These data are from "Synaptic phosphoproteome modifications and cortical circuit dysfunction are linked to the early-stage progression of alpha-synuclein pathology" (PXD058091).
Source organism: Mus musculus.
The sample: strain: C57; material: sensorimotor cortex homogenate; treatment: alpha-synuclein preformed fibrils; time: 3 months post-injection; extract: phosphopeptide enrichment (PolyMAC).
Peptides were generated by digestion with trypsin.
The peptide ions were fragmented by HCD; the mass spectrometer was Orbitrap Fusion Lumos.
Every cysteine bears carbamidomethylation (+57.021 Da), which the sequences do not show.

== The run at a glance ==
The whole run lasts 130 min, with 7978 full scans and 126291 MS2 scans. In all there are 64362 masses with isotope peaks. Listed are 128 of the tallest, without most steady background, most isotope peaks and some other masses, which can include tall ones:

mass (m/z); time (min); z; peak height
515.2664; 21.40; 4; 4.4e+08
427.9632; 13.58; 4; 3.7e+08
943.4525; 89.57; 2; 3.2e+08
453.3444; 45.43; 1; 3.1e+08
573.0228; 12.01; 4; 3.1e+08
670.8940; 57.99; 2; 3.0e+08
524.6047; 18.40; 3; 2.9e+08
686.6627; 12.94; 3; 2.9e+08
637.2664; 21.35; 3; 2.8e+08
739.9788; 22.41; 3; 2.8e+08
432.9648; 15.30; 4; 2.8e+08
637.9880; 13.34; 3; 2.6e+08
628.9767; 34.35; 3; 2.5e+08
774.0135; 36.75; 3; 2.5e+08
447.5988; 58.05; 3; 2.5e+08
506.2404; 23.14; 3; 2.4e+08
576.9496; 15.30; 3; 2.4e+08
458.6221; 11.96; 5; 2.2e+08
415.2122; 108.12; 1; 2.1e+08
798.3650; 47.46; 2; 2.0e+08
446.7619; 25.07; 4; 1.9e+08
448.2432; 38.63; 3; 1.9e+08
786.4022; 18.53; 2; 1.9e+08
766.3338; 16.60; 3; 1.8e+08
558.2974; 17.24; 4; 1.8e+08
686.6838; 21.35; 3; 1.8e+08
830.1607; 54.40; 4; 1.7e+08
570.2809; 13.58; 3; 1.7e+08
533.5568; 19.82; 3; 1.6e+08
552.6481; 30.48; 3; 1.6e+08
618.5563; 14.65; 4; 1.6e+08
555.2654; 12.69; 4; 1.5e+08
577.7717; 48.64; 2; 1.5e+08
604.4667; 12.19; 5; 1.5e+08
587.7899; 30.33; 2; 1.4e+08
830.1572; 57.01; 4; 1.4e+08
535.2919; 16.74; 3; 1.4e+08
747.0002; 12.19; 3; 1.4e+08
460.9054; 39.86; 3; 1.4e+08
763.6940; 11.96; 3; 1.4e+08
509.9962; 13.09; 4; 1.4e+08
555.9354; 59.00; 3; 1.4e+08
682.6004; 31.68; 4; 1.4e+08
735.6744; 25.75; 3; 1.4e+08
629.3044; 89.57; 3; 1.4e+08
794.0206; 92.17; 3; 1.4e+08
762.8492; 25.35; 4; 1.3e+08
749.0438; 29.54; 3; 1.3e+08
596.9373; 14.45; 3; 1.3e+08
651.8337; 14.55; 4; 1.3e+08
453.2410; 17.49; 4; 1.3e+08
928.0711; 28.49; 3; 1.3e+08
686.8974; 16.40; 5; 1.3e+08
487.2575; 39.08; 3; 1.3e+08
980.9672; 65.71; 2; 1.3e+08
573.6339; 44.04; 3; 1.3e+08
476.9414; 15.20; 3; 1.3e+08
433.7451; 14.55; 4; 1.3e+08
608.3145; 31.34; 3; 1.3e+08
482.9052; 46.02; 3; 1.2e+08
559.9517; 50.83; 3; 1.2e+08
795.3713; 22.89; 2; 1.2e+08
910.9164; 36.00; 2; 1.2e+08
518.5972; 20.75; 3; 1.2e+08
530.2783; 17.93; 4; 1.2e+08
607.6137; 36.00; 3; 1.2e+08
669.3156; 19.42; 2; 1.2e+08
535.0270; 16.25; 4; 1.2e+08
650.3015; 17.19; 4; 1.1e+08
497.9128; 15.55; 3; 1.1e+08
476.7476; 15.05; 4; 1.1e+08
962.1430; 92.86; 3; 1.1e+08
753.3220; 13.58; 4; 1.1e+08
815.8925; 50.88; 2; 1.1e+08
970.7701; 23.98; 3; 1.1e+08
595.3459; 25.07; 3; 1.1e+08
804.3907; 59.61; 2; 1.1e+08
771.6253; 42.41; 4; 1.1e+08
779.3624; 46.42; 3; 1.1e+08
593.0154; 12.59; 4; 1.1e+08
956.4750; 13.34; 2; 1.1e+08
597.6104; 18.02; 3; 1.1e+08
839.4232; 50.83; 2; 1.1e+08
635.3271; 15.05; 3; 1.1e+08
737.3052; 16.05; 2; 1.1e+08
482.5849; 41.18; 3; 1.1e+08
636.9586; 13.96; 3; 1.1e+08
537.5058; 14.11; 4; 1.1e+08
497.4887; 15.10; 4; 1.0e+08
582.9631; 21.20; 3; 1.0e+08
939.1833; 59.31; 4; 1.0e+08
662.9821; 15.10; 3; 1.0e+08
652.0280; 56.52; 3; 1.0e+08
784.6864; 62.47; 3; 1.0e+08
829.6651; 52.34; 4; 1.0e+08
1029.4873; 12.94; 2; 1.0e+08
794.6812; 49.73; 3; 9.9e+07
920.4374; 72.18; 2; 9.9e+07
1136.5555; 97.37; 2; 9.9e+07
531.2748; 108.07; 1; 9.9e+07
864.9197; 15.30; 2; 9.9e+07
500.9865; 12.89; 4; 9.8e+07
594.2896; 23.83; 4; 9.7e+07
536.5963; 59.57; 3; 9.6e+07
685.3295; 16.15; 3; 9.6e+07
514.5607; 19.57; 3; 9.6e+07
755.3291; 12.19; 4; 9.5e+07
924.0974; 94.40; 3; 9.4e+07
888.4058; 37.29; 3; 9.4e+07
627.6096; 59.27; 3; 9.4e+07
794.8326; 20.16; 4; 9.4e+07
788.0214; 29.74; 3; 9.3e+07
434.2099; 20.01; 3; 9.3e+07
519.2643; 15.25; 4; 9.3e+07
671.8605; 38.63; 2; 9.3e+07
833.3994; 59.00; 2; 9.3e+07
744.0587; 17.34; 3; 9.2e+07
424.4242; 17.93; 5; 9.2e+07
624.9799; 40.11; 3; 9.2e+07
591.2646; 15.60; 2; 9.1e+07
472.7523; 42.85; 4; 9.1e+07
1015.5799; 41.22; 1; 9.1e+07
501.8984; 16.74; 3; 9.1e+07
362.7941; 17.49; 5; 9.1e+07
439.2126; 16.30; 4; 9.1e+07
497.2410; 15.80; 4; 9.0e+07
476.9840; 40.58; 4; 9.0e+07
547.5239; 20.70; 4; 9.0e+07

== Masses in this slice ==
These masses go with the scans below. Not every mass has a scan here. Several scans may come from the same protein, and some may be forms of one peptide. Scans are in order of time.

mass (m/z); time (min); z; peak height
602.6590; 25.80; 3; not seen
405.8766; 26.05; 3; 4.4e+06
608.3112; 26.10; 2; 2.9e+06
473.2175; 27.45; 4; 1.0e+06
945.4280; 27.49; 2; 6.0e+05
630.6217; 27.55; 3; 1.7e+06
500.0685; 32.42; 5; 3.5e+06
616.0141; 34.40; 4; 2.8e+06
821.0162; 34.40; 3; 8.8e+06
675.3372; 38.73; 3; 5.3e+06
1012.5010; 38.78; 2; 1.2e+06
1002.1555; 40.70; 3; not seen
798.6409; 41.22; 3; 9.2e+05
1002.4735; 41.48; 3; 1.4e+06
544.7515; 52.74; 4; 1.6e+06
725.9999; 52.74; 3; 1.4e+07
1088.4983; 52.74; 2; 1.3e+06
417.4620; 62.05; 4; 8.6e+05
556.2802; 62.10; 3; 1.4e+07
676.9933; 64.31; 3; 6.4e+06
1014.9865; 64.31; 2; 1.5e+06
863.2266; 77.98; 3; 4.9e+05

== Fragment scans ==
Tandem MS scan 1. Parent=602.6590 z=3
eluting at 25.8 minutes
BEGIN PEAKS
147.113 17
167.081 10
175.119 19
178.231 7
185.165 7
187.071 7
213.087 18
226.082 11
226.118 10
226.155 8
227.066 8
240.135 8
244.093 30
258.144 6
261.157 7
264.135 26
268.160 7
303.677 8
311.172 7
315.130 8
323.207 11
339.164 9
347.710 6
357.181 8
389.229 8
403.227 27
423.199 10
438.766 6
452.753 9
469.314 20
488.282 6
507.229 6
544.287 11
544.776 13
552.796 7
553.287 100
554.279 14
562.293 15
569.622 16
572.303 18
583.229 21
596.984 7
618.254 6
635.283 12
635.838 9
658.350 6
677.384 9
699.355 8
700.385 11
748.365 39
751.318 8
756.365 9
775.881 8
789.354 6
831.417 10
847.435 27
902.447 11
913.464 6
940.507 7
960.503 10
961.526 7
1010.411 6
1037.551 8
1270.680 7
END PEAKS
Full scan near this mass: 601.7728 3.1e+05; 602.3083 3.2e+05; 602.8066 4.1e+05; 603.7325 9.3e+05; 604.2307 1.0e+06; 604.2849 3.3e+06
Ranking:
1. RLQHAAQVAEEAVQQK (99%)
Protein: Coiled-coil domain-containing protein 177 (Ccdc177, Q3UHB8)
Fragment annotation: y1 = 147.113, y2-NH3 = 258.144, b4 2+ = 268.160, b5 2+ = 303.677, y3 = 403.227, b8 2+ = 452.753, b9 2+ = 488.282, b10-NH3 2+ = 544.287, b10 2+ = 552.796, p-NH3 3+ = 596.984, b6 = 677.384, y7 = 831.417, y8 = 902.447

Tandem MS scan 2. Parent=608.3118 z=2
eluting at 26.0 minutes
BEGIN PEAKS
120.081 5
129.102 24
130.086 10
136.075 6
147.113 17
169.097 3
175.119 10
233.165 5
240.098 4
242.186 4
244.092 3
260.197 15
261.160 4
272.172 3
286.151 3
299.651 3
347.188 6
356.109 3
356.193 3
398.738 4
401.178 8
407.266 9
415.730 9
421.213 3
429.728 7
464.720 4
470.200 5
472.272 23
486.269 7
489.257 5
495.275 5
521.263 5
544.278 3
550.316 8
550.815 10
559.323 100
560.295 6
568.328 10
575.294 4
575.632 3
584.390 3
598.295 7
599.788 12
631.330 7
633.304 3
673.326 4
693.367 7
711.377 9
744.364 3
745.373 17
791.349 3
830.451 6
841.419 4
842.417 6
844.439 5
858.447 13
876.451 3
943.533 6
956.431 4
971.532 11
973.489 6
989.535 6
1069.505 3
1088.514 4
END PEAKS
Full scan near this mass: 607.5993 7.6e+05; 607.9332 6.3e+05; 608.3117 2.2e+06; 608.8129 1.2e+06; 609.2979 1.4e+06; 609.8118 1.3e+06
Ranking:
1. REDS(ph)KLFLK (99%)
Protein: Large neutral amino acids transporter small subunit 4 (Slc43a2, Q8CGA3)
Fragment annotation: immonium F = 120.081, y1-H2O = 129.102, y1-NH3 = 130.086, y1 = 147.113, int. LF-CO = 233.165, y2-H2O = 242.186, y2 = 260.197, int. LF = 261.160, b2 = 286.151, b5-H3PO4 2+ = 299.651, b6-H3PO4 2+ = 356.193, b3 = 401.178, y3 = 407.266, b7-H3PO4 2+ = 429.728, b4-H3PO4 = 470.200, b8-H3PO4 2+ = 486.269, p-H3PO4 2+ = 559.323, b5-H3PO4 = 598.295, b6-H3PO4 = 711.377, b6-H2O = 791.349, b7-H3PO4 = 858.447, b7 = 956.431, b8-H3PO4 = 971.532, b8 = 1069.505

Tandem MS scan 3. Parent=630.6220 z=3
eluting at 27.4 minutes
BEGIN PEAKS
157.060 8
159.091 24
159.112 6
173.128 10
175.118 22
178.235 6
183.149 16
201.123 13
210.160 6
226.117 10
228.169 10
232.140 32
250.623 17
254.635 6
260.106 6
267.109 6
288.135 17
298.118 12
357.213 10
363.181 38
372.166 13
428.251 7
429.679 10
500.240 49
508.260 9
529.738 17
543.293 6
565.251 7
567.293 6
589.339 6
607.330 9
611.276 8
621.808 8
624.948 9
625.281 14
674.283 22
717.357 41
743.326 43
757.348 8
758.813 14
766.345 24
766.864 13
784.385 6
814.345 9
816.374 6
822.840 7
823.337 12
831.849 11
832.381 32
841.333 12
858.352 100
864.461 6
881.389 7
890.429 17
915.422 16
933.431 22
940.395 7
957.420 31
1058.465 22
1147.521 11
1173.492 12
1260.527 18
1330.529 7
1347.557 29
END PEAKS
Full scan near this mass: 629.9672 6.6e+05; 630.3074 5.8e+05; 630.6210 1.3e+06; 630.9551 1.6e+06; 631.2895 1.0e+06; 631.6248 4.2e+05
Ranking:
1. KVEWSSDTVDNEHMGR (99%)
Protein: E3 ubiquitin-protein ligase PPP1R11 (Ppp1r11, Q8K1L5)
Fragment annotation: immonium W = 159.091, int. TV-CO = 173.128, y1 = 175.118, int. TV = 201.123, b2-H2O = 210.160, b2 = 228.169, y2 = 232.140, y4 2+ = 250.623, int. EH = 267.109, b3 = 357.213, y3 = 363.181, y6 2+ = 372.166, y7 2+ = 429.679, y4 = 500.240, y9 2+ = 529.738, b4 = 543.293, y5-H2O = 611.276, p-NH3 3+ = 624.948, p-NH3 3+ M+1 = 625.281, y12 2+ = 674.283, b6 = 717.357, y6 = 743.326, y13-NH3 2+ = 758.813, y14-H2O 2+ = 822.840, y14-NH3 2+ = 823.337, y14 2+ = 831.849, b7 = 832.381, y7-NH3 = 841.333, y7 = 858.352, b8-H2O = 915.422, b8 = 933.431, y8-NH3 = 940.395, y8 = 957.420, y9 = 1058.465, b10 = 1147.521, y10 = 1173.492, y11 = 1260.527, y12-NH3 = 1330.529, y12 = 1347.557

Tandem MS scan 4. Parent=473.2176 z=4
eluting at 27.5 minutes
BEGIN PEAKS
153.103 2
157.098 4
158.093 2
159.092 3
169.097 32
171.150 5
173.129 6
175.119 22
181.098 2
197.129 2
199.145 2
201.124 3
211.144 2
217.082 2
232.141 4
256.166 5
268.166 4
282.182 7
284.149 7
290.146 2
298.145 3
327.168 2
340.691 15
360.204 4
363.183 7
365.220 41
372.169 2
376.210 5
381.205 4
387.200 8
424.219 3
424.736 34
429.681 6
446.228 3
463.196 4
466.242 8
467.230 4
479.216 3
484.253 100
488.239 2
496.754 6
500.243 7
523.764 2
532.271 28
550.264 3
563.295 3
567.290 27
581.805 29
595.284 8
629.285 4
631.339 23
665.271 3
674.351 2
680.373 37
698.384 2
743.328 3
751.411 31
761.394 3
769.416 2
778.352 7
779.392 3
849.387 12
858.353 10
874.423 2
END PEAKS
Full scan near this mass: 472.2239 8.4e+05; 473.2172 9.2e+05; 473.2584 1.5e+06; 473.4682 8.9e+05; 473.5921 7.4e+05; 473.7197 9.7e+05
Same neutral mass as scan 3, at another charge and at about the same time. Shared peaks include that scan's y1, y2, y3, y4, y6, y6 2+, y7 and y7 2+.
Ranking:
1. KVEWSSDTVDNEHMGR (90%)
Protein: E3 ubiquitin-protein ligase PPP1R11 (Ppp1r11, Q8K1L5)
Fragment annotation: y1-NH3 = 158.093, immonium W = 159.092, y1 = 175.119, b2-NH3 = 211.144, y2 = 232.141, y3 = 363.183, y6 2+ = 372.169, y7 2+ = 429.681, y8 2+ = 479.216, y4 = 500.243, y5 = 629.285, y6 = 743.328, y7 = 858.353

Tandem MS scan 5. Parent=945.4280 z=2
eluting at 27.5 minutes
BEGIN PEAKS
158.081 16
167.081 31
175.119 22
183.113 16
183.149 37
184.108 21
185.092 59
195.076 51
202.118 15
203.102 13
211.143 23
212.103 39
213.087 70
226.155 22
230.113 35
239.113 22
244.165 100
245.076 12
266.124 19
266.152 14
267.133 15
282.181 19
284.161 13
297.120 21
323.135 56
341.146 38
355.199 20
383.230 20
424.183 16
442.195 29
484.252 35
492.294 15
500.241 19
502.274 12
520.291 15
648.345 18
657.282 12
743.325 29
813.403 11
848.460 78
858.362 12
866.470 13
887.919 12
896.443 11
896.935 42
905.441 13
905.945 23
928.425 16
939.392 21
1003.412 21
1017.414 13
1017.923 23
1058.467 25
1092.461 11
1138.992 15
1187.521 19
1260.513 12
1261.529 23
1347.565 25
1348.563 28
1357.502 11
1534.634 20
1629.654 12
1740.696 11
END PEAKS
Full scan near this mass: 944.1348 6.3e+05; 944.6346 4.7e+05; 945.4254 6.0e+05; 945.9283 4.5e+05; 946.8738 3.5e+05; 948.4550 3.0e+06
The same neutral mass as scan 4, in a different charge state and at about the same time. Shared peaks include scan 4's y1, y4, y6 and y7.
Ranking:
1. KVEWSSDTVDNEHMGR (90%)
Protein: E3 ubiquitin-protein ligase PPP1R11 (Ppp1r11, Q8K1L5)
Fragment annotation: y1 = 175.119, b2-NH3 = 211.143, y4 = 500.241, y6 = 743.325, y7 = 858.362, y9 = 1058.467, y11 = 1260.513, y12 = 1347.565, y12 M+1 = 1348.563

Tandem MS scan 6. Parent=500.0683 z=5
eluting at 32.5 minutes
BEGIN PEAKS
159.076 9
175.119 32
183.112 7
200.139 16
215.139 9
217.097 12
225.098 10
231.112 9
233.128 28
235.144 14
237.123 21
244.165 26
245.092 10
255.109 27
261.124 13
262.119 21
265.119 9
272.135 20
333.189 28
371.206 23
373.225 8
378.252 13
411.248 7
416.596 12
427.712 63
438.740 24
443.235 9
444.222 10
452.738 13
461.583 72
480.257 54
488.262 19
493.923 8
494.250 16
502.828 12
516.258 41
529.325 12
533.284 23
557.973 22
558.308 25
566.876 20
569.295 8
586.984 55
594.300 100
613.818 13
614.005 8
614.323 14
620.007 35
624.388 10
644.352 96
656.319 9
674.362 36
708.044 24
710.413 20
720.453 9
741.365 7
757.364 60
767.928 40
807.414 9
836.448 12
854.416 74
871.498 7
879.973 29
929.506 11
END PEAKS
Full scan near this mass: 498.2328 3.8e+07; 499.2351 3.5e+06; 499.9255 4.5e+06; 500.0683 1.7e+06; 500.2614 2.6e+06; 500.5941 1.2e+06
Ranking:
1. FNLTYVSHDGDDKKRPVIVHR (99%)
Protein: Threonine--tRNA ligase 1, cytoplasmic (Tars1, Q9D0R2)
Fragment annotation: y1 = 175.119, b2-NH3 = 245.092, b2 = 262.119, y9 3+ = 378.252, y3 = 411.248, y10 3+ = 416.596, y8 2+ = 502.828, y14 3+ = 557.973, y14 3+ M+1 = 558.308, y9 2+ = 566.876, y15 3+ = 586.984, y16 3+ = 620.007, y10 2+ = 624.388, y17 3+ = 674.362, y18 3+ = 708.044, y12 2+ = 710.413, y6 = 720.453, y13 2+ = 767.928, y15 2+ = 879.973, y16 2+ = 929.506
Another precursor seems to contribute: DRPFKPYNFSAR, charge 3, m/z 499.92; its peaks: b2 = 272.135, y3 = 333.189, y4 = 480.257, b4 = 516.258, y5 = 594.300, b5 = 644.352, y6 = 757.364, y7 = 854.416

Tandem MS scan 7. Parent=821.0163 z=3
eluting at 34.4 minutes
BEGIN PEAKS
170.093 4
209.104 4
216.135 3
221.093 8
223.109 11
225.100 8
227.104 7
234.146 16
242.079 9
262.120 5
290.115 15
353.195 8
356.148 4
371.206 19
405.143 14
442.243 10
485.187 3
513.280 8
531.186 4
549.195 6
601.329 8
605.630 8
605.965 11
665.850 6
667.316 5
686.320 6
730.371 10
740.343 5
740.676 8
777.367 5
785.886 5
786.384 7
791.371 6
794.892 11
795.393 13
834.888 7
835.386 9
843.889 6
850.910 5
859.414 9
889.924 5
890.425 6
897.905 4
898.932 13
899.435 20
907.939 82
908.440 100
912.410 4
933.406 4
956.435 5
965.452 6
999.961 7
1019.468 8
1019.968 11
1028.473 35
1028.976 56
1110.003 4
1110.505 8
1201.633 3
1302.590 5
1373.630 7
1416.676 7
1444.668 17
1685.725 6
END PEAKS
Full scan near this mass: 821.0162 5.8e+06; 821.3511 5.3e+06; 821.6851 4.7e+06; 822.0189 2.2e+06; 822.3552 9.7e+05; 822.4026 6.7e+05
Ranking:
1. GSYGS(ph)DPEEEEYRQQLAAHSK (99%)
Protein: Tight junction protein 2 (Tjp2, Q9Z0U1)
Fragment annotation: int. AH = 209.104, y2-H2O = 216.135, int. YG = 221.093, int. HS = 225.100, int. PE = 227.104, y2 = 234.146, b3-H2O = 290.115, y3-H2O = 353.195, int. PEE = 356.148, y3 = 371.206, y4 = 442.243, int. PEEE = 485.187, y5 = 513.280, b6-H3PO4 = 549.195, y10 2+ = 601.329, y11 2+ = 665.850, y12 2+ = 730.371, y13-H2O 2+ = 785.886, y13-NH3 2+ = 786.384, y13 2+ = 794.892, y13 2+ M+1 = 795.393, y14 2+ = 859.414, y15-H2O 2+ = 898.932, y15-NH3 2+ = 899.435, y15 2+ = 907.939, y15 2+ M+1 = 908.440, y16 2+ = 965.452, y17-H3PO4 2+ = 999.961, y18-H3PO4 2+ = 1028.473, y18-H3PO4 2+ M+1 = 1028.976, y19-H3PO4 2+ = 1110.003, y19-H3PO4 2+ M+1 = 1110.505

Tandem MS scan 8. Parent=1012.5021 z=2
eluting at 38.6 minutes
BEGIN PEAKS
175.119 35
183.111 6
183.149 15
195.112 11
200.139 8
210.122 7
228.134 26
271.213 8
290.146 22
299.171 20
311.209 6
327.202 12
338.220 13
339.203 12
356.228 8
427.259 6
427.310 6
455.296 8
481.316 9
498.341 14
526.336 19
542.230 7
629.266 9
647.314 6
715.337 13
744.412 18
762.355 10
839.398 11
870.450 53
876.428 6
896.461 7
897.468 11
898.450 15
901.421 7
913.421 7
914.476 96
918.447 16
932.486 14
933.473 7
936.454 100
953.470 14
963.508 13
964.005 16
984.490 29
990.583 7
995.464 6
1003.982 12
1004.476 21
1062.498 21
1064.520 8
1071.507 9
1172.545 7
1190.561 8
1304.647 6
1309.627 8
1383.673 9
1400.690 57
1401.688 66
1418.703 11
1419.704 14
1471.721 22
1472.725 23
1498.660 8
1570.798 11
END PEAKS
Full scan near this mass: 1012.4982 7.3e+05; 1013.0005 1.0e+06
Ranking:
1. KVQVAPLQGS(ph)PPLSHDDR (99%)
Protein: Tight junction protein 2 (Tjp2, Q9Z0U1)
Fragment annotation: y1 = 175.119, y2 = 290.146, int. QVA = 299.171, int. VQV = 327.202, b3-H2O = 338.220, b3-NH3 = 339.203, b3 = 356.228, b4 = 455.296, a5 = 498.341, b5 = 526.336, y4 = 542.230, y5 = 629.266, int. PPLSHD = 647.314, y7 = 839.398, y8-H2O = 918.447, y8 = 936.454, p-H3PO4 2+ = 963.508, p-H3PO4 2+ M+1 = 964.005, p-NH3 2+ = 1003.982, p-NH3 2+ M+1 = 1004.476, y10-H3PO4 = 1062.498, y11-H3PO4 = 1190.561, y13-H3PO4 = 1400.690, y13-H3PO4 M+1 = 1401.688, y14-H3PO4 = 1471.721, y14-H3PO4 M+1 = 1472.725, y13 = 1498.660, y15-H3PO4 = 1570.798
Another precursor seems to contribute: RIEGSGDQIDTYELSGGAR, charge 2, m/z 1012.49; its peaks: b7 = 715.337, y9 = 953.470, b10 = 1071.507, b11 = 1172.545, y12 = 1309.627

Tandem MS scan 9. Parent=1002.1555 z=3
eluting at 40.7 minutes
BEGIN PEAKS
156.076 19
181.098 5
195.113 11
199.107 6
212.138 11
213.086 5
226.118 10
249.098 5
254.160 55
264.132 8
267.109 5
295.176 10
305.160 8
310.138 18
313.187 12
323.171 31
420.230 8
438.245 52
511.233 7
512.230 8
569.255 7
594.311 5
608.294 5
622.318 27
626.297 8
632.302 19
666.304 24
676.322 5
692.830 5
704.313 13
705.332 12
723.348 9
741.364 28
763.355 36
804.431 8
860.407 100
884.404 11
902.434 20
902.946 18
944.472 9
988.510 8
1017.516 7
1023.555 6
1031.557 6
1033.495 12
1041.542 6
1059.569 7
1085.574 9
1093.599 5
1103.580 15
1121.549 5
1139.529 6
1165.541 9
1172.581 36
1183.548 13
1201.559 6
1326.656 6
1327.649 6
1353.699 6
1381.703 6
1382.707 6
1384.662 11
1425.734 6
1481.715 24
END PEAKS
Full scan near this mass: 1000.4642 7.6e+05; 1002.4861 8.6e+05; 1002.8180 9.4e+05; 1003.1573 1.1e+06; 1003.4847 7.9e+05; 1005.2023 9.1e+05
Ranking:
1. RPTT(ph)PAPTPTTPPQPPDPSKPPPGPMQH (80%)
2. RPT(ph)TPAPTPTTPPQPPDPSKPPPGPMQH (15%)
Protein: a variant or close relative of E3 ubiquitin-protein ligase PPP1R11 (Ppp1r11, Q8K1L5)
Fragment annotation for the leading candidate: y1 = 156.076, int. PT-H2O = 181.098, int. PP = 195.113, int. PT = 199.107, int. PD = 213.086, int. PQ = 226.118, b2 = 254.160, y2-NH3 = 267.109, int. PSK-H2O = 295.176, int. PPD = 310.138, int. PSK = 313.187, int. PPQ = 323.171, b4-H3PO4 = 438.245, int. PGPMQ = 511.233, y4 = 512.230, y5 = 569.255, int. PTTPPQ = 622.318, int. PPQPPD = 632.302, y6 = 666.304, a6 = 676.322, y13 2+ = 692.830, b6 = 704.313, y14 2+ = 741.364, y7 = 763.355, b8-H3PO4 = 804.431, y8 = 860.407, b8-H2O = 884.404, y17 2+ = 902.434, y9 = 988.510, b11-H3PO4 = 1103.580, b21 2+ = 1121.549, y11 = 1172.581, b11-H2O = 1183.548, b11 = 1201.559, y13 = 1384.662, b14-H3PO4 = 1425.734, y14 = 1481.715

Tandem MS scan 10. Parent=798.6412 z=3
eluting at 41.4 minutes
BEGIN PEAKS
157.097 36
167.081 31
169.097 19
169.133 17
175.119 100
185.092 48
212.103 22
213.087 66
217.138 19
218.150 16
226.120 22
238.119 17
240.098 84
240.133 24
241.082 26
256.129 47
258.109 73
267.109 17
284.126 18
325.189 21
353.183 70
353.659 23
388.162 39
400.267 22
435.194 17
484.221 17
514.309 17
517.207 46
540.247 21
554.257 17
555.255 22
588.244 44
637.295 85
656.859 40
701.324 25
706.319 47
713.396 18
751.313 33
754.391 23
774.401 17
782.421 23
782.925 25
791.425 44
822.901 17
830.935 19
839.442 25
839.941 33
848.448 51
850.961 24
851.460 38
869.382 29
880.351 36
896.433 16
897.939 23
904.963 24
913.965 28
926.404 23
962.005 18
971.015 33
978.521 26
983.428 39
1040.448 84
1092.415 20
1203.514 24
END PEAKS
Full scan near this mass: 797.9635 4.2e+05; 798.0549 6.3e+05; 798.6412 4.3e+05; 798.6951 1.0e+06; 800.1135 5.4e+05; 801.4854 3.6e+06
Ranking:
1. SYHEAYEPDYGGGYS(ph)PSYDR with an M+1 precursor (98%)
Protein: Tight junction protein 2 (Tjp2, Q9Z0U1)
Fragment annotation: y1 = 175.119, y6-H3PO4 2+ = 353.659, b3 = 388.162, y3-H2O = 435.194, b4 = 517.207, y4 = 540.247, b5 = 588.244, y5 = 637.295, y6-H3PO4 = 706.319, b6 = 751.313, y7-H3PO4 = 869.382, b7 = 880.351, y8-H3PO4 = 926.404, y9-H3PO4 = 983.428, y10-H3PO4 = 1040.448, b9 = 1092.415, y11-H3PO4 = 1203.514

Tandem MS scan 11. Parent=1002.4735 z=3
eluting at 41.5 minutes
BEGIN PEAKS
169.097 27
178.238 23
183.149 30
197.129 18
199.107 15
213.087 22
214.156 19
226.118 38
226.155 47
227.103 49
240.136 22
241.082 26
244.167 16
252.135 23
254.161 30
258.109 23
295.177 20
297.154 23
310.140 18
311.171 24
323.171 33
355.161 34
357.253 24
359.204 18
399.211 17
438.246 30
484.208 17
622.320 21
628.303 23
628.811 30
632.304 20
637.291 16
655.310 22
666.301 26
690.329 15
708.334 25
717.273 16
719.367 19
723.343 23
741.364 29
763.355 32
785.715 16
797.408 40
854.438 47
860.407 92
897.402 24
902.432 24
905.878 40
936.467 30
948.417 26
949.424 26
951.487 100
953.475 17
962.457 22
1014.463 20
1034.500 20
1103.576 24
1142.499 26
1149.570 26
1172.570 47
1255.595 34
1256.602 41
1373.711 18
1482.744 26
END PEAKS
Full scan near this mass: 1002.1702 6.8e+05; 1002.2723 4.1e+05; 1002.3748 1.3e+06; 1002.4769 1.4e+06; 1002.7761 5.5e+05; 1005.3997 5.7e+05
Ranking:
1. RPTTPAPT(ph)PTTPPQPPDPSQPPPGPMQH with an M+1 precursor (45%)
2. RPTT(ph)PAPTPTTPPQPPDPSQPPPGPMQH with an M+1 precursor (15%)
3. RPTTPAPTPTT(ph)PPQPPDPSQPPPGPMQH with an M+1 precursor (10%)
4. RPT(ph)TPAPTPTTPPQPPDPSQPPPGPMQH with an M+1 precursor (5%)
Protein: E3 ubiquitin-protein ligase PPP1R11 (Ppp1r11, Q8K1L5), if the peptide is right
Fragment annotation for the leading candidate: b2 = 254.161, b4-H2O = 438.246, y6 = 666.301, y7 = 763.355, y8 = 860.407, y17 2+ = 902.432, b11-H3PO4 = 1103.576, y21 2+ = 1142.499, y11 = 1172.570

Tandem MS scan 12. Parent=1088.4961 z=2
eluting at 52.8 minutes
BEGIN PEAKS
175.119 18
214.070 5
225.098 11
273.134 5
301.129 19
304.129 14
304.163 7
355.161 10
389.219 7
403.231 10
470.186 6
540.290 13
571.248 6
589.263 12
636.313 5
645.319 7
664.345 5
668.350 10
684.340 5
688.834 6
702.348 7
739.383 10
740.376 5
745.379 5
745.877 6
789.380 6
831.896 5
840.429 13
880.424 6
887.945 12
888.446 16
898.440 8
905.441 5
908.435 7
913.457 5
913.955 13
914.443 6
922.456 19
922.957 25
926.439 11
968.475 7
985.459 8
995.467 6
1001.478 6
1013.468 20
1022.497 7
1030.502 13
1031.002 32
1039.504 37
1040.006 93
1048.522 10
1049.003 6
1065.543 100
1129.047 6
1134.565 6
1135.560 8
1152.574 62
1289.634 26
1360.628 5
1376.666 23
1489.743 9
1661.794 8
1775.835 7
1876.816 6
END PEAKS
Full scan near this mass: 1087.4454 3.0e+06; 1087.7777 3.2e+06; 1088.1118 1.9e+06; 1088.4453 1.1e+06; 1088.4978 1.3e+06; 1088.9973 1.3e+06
Ranking:
1. SFS(ph)LGDLSHSPQTAQHVER (95%)
Protein: Coiled-coil domain-containing protein 177 (Ccdc177, Q3UHB8)
Fragment annotation: y1 = 175.119, int. SH = 225.098, b3-H3PO4 = 304.129, y2 = 304.163, y3 = 403.231, y4 = 540.290, b6-H3PO4 = 589.263, y11-H2O 2+ = 636.313, y11 2+ = 645.319, y5 = 668.350, y12 2+ = 688.834, b7-H3PO4 = 702.348, y6 = 739.383, y13 2+ = 745.379, y13 2+ M+1 = 745.877, b8-H3PO4 = 789.380, y7 = 840.429, y16 2+ = 887.945, y16 2+ M+1 = 888.446, y17-H3PO4 2+ = 922.456, y17-H3PO4 2+ M+1 = 922.957, b9-H3PO4 = 926.439, b10-H3PO4 = 1013.468, p-H3PO4 2+ = 1039.504, y9-NH3 = 1048.522, y9 = 1065.543, y10-H2O = 1134.565, y10-NH3 = 1135.560, y10 = 1152.574, y11 = 1289.634, y12 = 1376.666, y13 = 1489.743, y15 = 1661.794

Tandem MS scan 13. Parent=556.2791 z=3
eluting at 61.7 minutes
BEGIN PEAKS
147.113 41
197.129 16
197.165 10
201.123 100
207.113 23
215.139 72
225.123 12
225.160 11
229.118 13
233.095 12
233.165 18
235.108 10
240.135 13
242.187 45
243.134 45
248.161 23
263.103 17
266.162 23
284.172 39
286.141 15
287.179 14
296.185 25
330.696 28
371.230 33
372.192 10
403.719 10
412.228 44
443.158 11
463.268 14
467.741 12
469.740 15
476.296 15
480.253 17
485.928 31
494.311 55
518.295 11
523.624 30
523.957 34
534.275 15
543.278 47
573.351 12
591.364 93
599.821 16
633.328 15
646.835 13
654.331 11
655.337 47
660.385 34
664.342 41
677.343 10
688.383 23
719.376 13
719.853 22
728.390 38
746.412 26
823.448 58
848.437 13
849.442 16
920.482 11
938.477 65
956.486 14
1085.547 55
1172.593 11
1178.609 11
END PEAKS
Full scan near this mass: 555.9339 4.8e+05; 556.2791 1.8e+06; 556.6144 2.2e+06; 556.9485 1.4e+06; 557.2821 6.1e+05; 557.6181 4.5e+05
Ranking:
1. LKELFDYS(ph)PPLHK (99%)
Protein: Bcl-2-associated transcription factor 1 (Bclaf1, Q8K019)
Fragment annotation: y1 = 147.113, int. EL-CO = 215.139, int. EL-H2O = 225.123, b2-NH3 = 225.160, int. FD-CO = 235.108, b2 = 242.187, int. EL = 243.134, int. FD = 263.103, y2-H2O = 266.162, y2 = 284.172, y5 2+ = 296.185, y6-H3PO4 2+ = 330.696, b3 = 371.230, y7-H3PO4 2+ = 412.228, y8-H3PO4 2+ = 469.740, y4-H2O = 476.296, y4 = 494.311, int. KELF = 518.295, p-H3PO4 3+ = 523.624, p-H3PO4 3+ M+1 = 523.957, y9-H3PO4 2+ = 543.278, y5 = 591.364, y10-H3PO4 2+ = 599.821, y6-H3PO4 = 660.385, y11-H3PO4 2+ = 664.342, b6 = 746.412, y7-H3PO4 = 823.448, y8-H3PO4 = 938.477, y9-H3PO4 = 1085.547, b10-H3PO4 = 1172.593

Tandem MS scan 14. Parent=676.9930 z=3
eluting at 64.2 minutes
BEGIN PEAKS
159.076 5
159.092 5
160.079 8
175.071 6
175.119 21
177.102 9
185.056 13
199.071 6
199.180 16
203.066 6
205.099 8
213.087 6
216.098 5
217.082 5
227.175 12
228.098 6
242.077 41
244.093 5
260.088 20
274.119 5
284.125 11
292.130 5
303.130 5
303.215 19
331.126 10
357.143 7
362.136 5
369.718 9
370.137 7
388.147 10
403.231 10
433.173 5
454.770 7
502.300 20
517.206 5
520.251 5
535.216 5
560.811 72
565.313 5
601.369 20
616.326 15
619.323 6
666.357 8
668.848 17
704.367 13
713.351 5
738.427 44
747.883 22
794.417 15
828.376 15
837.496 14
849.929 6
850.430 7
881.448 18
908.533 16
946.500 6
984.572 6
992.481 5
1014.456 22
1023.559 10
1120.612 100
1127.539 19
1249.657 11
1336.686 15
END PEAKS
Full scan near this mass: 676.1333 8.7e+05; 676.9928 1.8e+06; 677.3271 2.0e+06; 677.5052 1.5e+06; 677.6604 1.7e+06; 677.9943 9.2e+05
Ranking:
1. DSGAGFSASEPDAVHVVLDR (99%)
Protein: Glutamine amidotransferase-like class 1 domain-containing protein 1 (Gatd1, Q8BFQ8)
Fragment annotation: int. SA = 159.076, a2 = 175.071, y1 = 175.119, int. GF-CO = 177.102, b2-H2O = 185.056, int. SE-H2O = 199.071, b2 = 203.066, int. GF = 205.099, int. PD = 213.087, int. SGA = 216.098, int. SE = 217.082, b3-H2O = 242.077, b3 = 260.088, int. GFS-H2O = 274.119, int. PDA = 284.125, int. GFS = 292.130, a4 = 303.130, b4 = 331.126, y6 2+ = 369.718, b5-H2O = 370.137, b5 = 388.147, y3 = 403.231, y8 2+ = 454.770, y4 = 502.300, b6-H2O = 517.206, int. PDAVH = 520.251, b6 = 535.216, y10 2+ = 560.811, y5 = 601.369, y11-H2O 2+ = 616.326, int. PDAVHV = 619.323, y12 2+ = 668.848, y13 2+ = 704.367, y6 = 738.427, y14 2+ = 747.883, y7 = 837.496, y16 2+ = 849.929, y16 2+ M+1 = 850.430, y8 = 908.533, y9 = 1023.559, y10 = 1120.612, y11 = 1249.657, y12 = 1336.686
Another precursor seems to contribute: MTVAHMWFDNQIHEADTTEDQSGATFDKR, charge 5, m/z 677.11; its peaks: y2 = 303.215, y4 = 565.313, y5 = 666.357, y7 = 794.417, y8 = 881.448

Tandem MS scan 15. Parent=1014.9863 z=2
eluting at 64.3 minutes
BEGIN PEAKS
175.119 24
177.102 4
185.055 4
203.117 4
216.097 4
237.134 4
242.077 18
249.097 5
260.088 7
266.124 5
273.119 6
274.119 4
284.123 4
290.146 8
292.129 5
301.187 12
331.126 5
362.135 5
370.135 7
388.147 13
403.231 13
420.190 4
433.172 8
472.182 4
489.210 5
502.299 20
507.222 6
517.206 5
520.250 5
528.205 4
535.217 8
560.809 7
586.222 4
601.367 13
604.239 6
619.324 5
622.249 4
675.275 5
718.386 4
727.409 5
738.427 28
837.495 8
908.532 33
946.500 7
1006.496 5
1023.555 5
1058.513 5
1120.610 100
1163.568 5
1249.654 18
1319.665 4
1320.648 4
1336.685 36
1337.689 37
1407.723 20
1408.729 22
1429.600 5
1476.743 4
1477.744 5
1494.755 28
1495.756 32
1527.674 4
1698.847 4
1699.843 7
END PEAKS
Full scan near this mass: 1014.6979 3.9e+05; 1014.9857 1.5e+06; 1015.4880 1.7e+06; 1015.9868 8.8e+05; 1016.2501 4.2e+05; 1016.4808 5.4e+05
Same neutral mass as scan 14, at another charge and at about the same time. Shared peaks include that scan's y6, y7, y8, y9, y10, y10 2+, y11 and y12.
Ranking:
1. DSGAGFSASEPDAVHVVLDR (99%)
Protein: Glutamine amidotransferase-like class 1 domain-containing protein 1 (Gatd1, Q8BFQ8)
Fragment annotation: y1 = 175.119, b2-H2O = 185.055, int. SGA = 216.097, int. VH = 237.134, b3-H2O = 242.077, b3 = 260.088, y2-NH3 = 273.119, int. GFS-H2O = 274.119, int. PDA = 284.123, y2 = 290.146, int. GFS = 292.129, b4 = 331.126, b5-H2O = 370.135, b5 = 388.147, y3 = 403.231, y4 = 502.299, a6 = 507.222, b6-H2O = 517.206, int. PDAVH = 520.250, b6 = 535.217, y10 2+ = 560.809, y5 = 601.367, b7-H2O = 604.239, int. PDAVHV = 619.324, b7 = 622.249, b8-H2O = 675.275, y6 = 738.427, y7 = 837.495, y8 = 908.532, y9 = 1023.555, y10 = 1120.610, y11 = 1249.654, y12-NH3 = 1319.665, y12 = 1336.685, y12 M+1 = 1337.689, y13 = 1407.723, y13 M+1 = 1408.729, y14-H2O = 1476.743, y14-H2O M+1 = 1477.744, y14 = 1494.755, y14 M+1 = 1495.756, b16 = 1527.674, y16 = 1698.847, y16 M+1 = 1699.843

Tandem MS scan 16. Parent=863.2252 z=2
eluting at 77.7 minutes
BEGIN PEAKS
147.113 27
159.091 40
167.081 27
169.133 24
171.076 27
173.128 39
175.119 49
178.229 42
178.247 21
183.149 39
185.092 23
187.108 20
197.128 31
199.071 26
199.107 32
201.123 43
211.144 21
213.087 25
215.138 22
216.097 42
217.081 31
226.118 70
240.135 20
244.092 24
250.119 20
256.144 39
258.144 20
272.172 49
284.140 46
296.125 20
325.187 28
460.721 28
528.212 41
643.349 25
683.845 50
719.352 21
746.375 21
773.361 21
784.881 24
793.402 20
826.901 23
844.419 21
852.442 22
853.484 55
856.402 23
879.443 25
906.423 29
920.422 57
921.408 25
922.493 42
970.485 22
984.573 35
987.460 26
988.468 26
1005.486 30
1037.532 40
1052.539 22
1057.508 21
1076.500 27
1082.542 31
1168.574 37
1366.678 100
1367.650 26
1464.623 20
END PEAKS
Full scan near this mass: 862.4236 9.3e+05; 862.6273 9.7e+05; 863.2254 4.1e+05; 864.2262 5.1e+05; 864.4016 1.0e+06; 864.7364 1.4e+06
Ranking: no reliable match

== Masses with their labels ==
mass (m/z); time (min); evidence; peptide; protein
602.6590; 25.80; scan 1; RLQHAAQVAEEAVQQK; Ccdc177
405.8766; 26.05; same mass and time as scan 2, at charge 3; REDS(ph)KLFLK; Slc43a2
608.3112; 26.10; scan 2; REDS(ph)KLFLK; Slc43a2
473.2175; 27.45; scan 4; KVEWSSDTVDNEHMGR; Ppp1r11
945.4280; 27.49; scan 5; KVEWSSDTVDNEHMGR; Ppp1r11
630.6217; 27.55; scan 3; KVEWSSDTVDNEHMGR; Ppp1r11
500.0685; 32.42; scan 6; FNLTYVSHDGDDKKRPVIVHR; Tars1
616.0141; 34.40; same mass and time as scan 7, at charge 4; GSYGS(ph)DPEEEEYRQQLAAHSK; Tjp2
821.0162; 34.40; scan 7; GSYGS(ph)DPEEEEYRQQLAAHSK; Tjp2
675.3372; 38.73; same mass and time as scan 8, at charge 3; KVQVAPLQGS(ph)PPLSHDDR; Tjp2
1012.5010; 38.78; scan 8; KVQVAPLQGS(ph)PPLSHDDR; Tjp2
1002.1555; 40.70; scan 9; RPTT(ph)PAPTPTTPPQPPDPSKPPPGPMQH (site uncertain); a variant or close relative of Ppp1r11
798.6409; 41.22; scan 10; SYHEAYEPDYGGGYS(ph)PSYDR with an M+1 precursor; Tjp2
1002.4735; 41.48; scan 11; RPTTPAPT(ph)PTTPPQPPDPSQPPPGPMQH with an M+1 precursor (only a guess); Ppp1r11, if the peptide is right
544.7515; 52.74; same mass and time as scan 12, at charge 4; SFS(ph)LGDLSHSPQTAQHVER; Ccdc177
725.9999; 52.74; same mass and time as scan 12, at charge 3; SFS(ph)LGDLSHSPQTAQHVER; Ccdc177
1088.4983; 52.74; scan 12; SFS(ph)LGDLSHSPQTAQHVER; Ccdc177
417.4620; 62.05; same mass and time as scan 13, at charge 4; LKELFDYS(ph)PPLHK; Bclaf1
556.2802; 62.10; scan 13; LKELFDYS(ph)PPLHK; Bclaf1
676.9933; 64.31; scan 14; DSGAGFSASEPDAVHVVLDR; Gatd1
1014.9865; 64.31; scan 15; DSGAGFSASEPDAVHVVLDR; Gatd1
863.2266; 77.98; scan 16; unknown; -

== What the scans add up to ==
- Scans 1 and 12: 2 peptides of Coiled-coil domain-containing protein 177 (Ccdc177, Q3UHB8). These scans cover residues 301-319 and 594-609 of its 706 residues.
- Scans 3, 4, 5 and 9: 2 peptides of E3 ubiquitin-protein ligase PPP1R11 (Ppp1r11, Q8K1L5) or of its close relatives. Scan 11 may belong here too.
- Scans 7, 8 and 10: 3 peptides of Tight junction protein 2 (Tjp2, Q9Z0U1). These scans cover residues 98-115, 225-244 and 1132-1152 of its 1167 residues.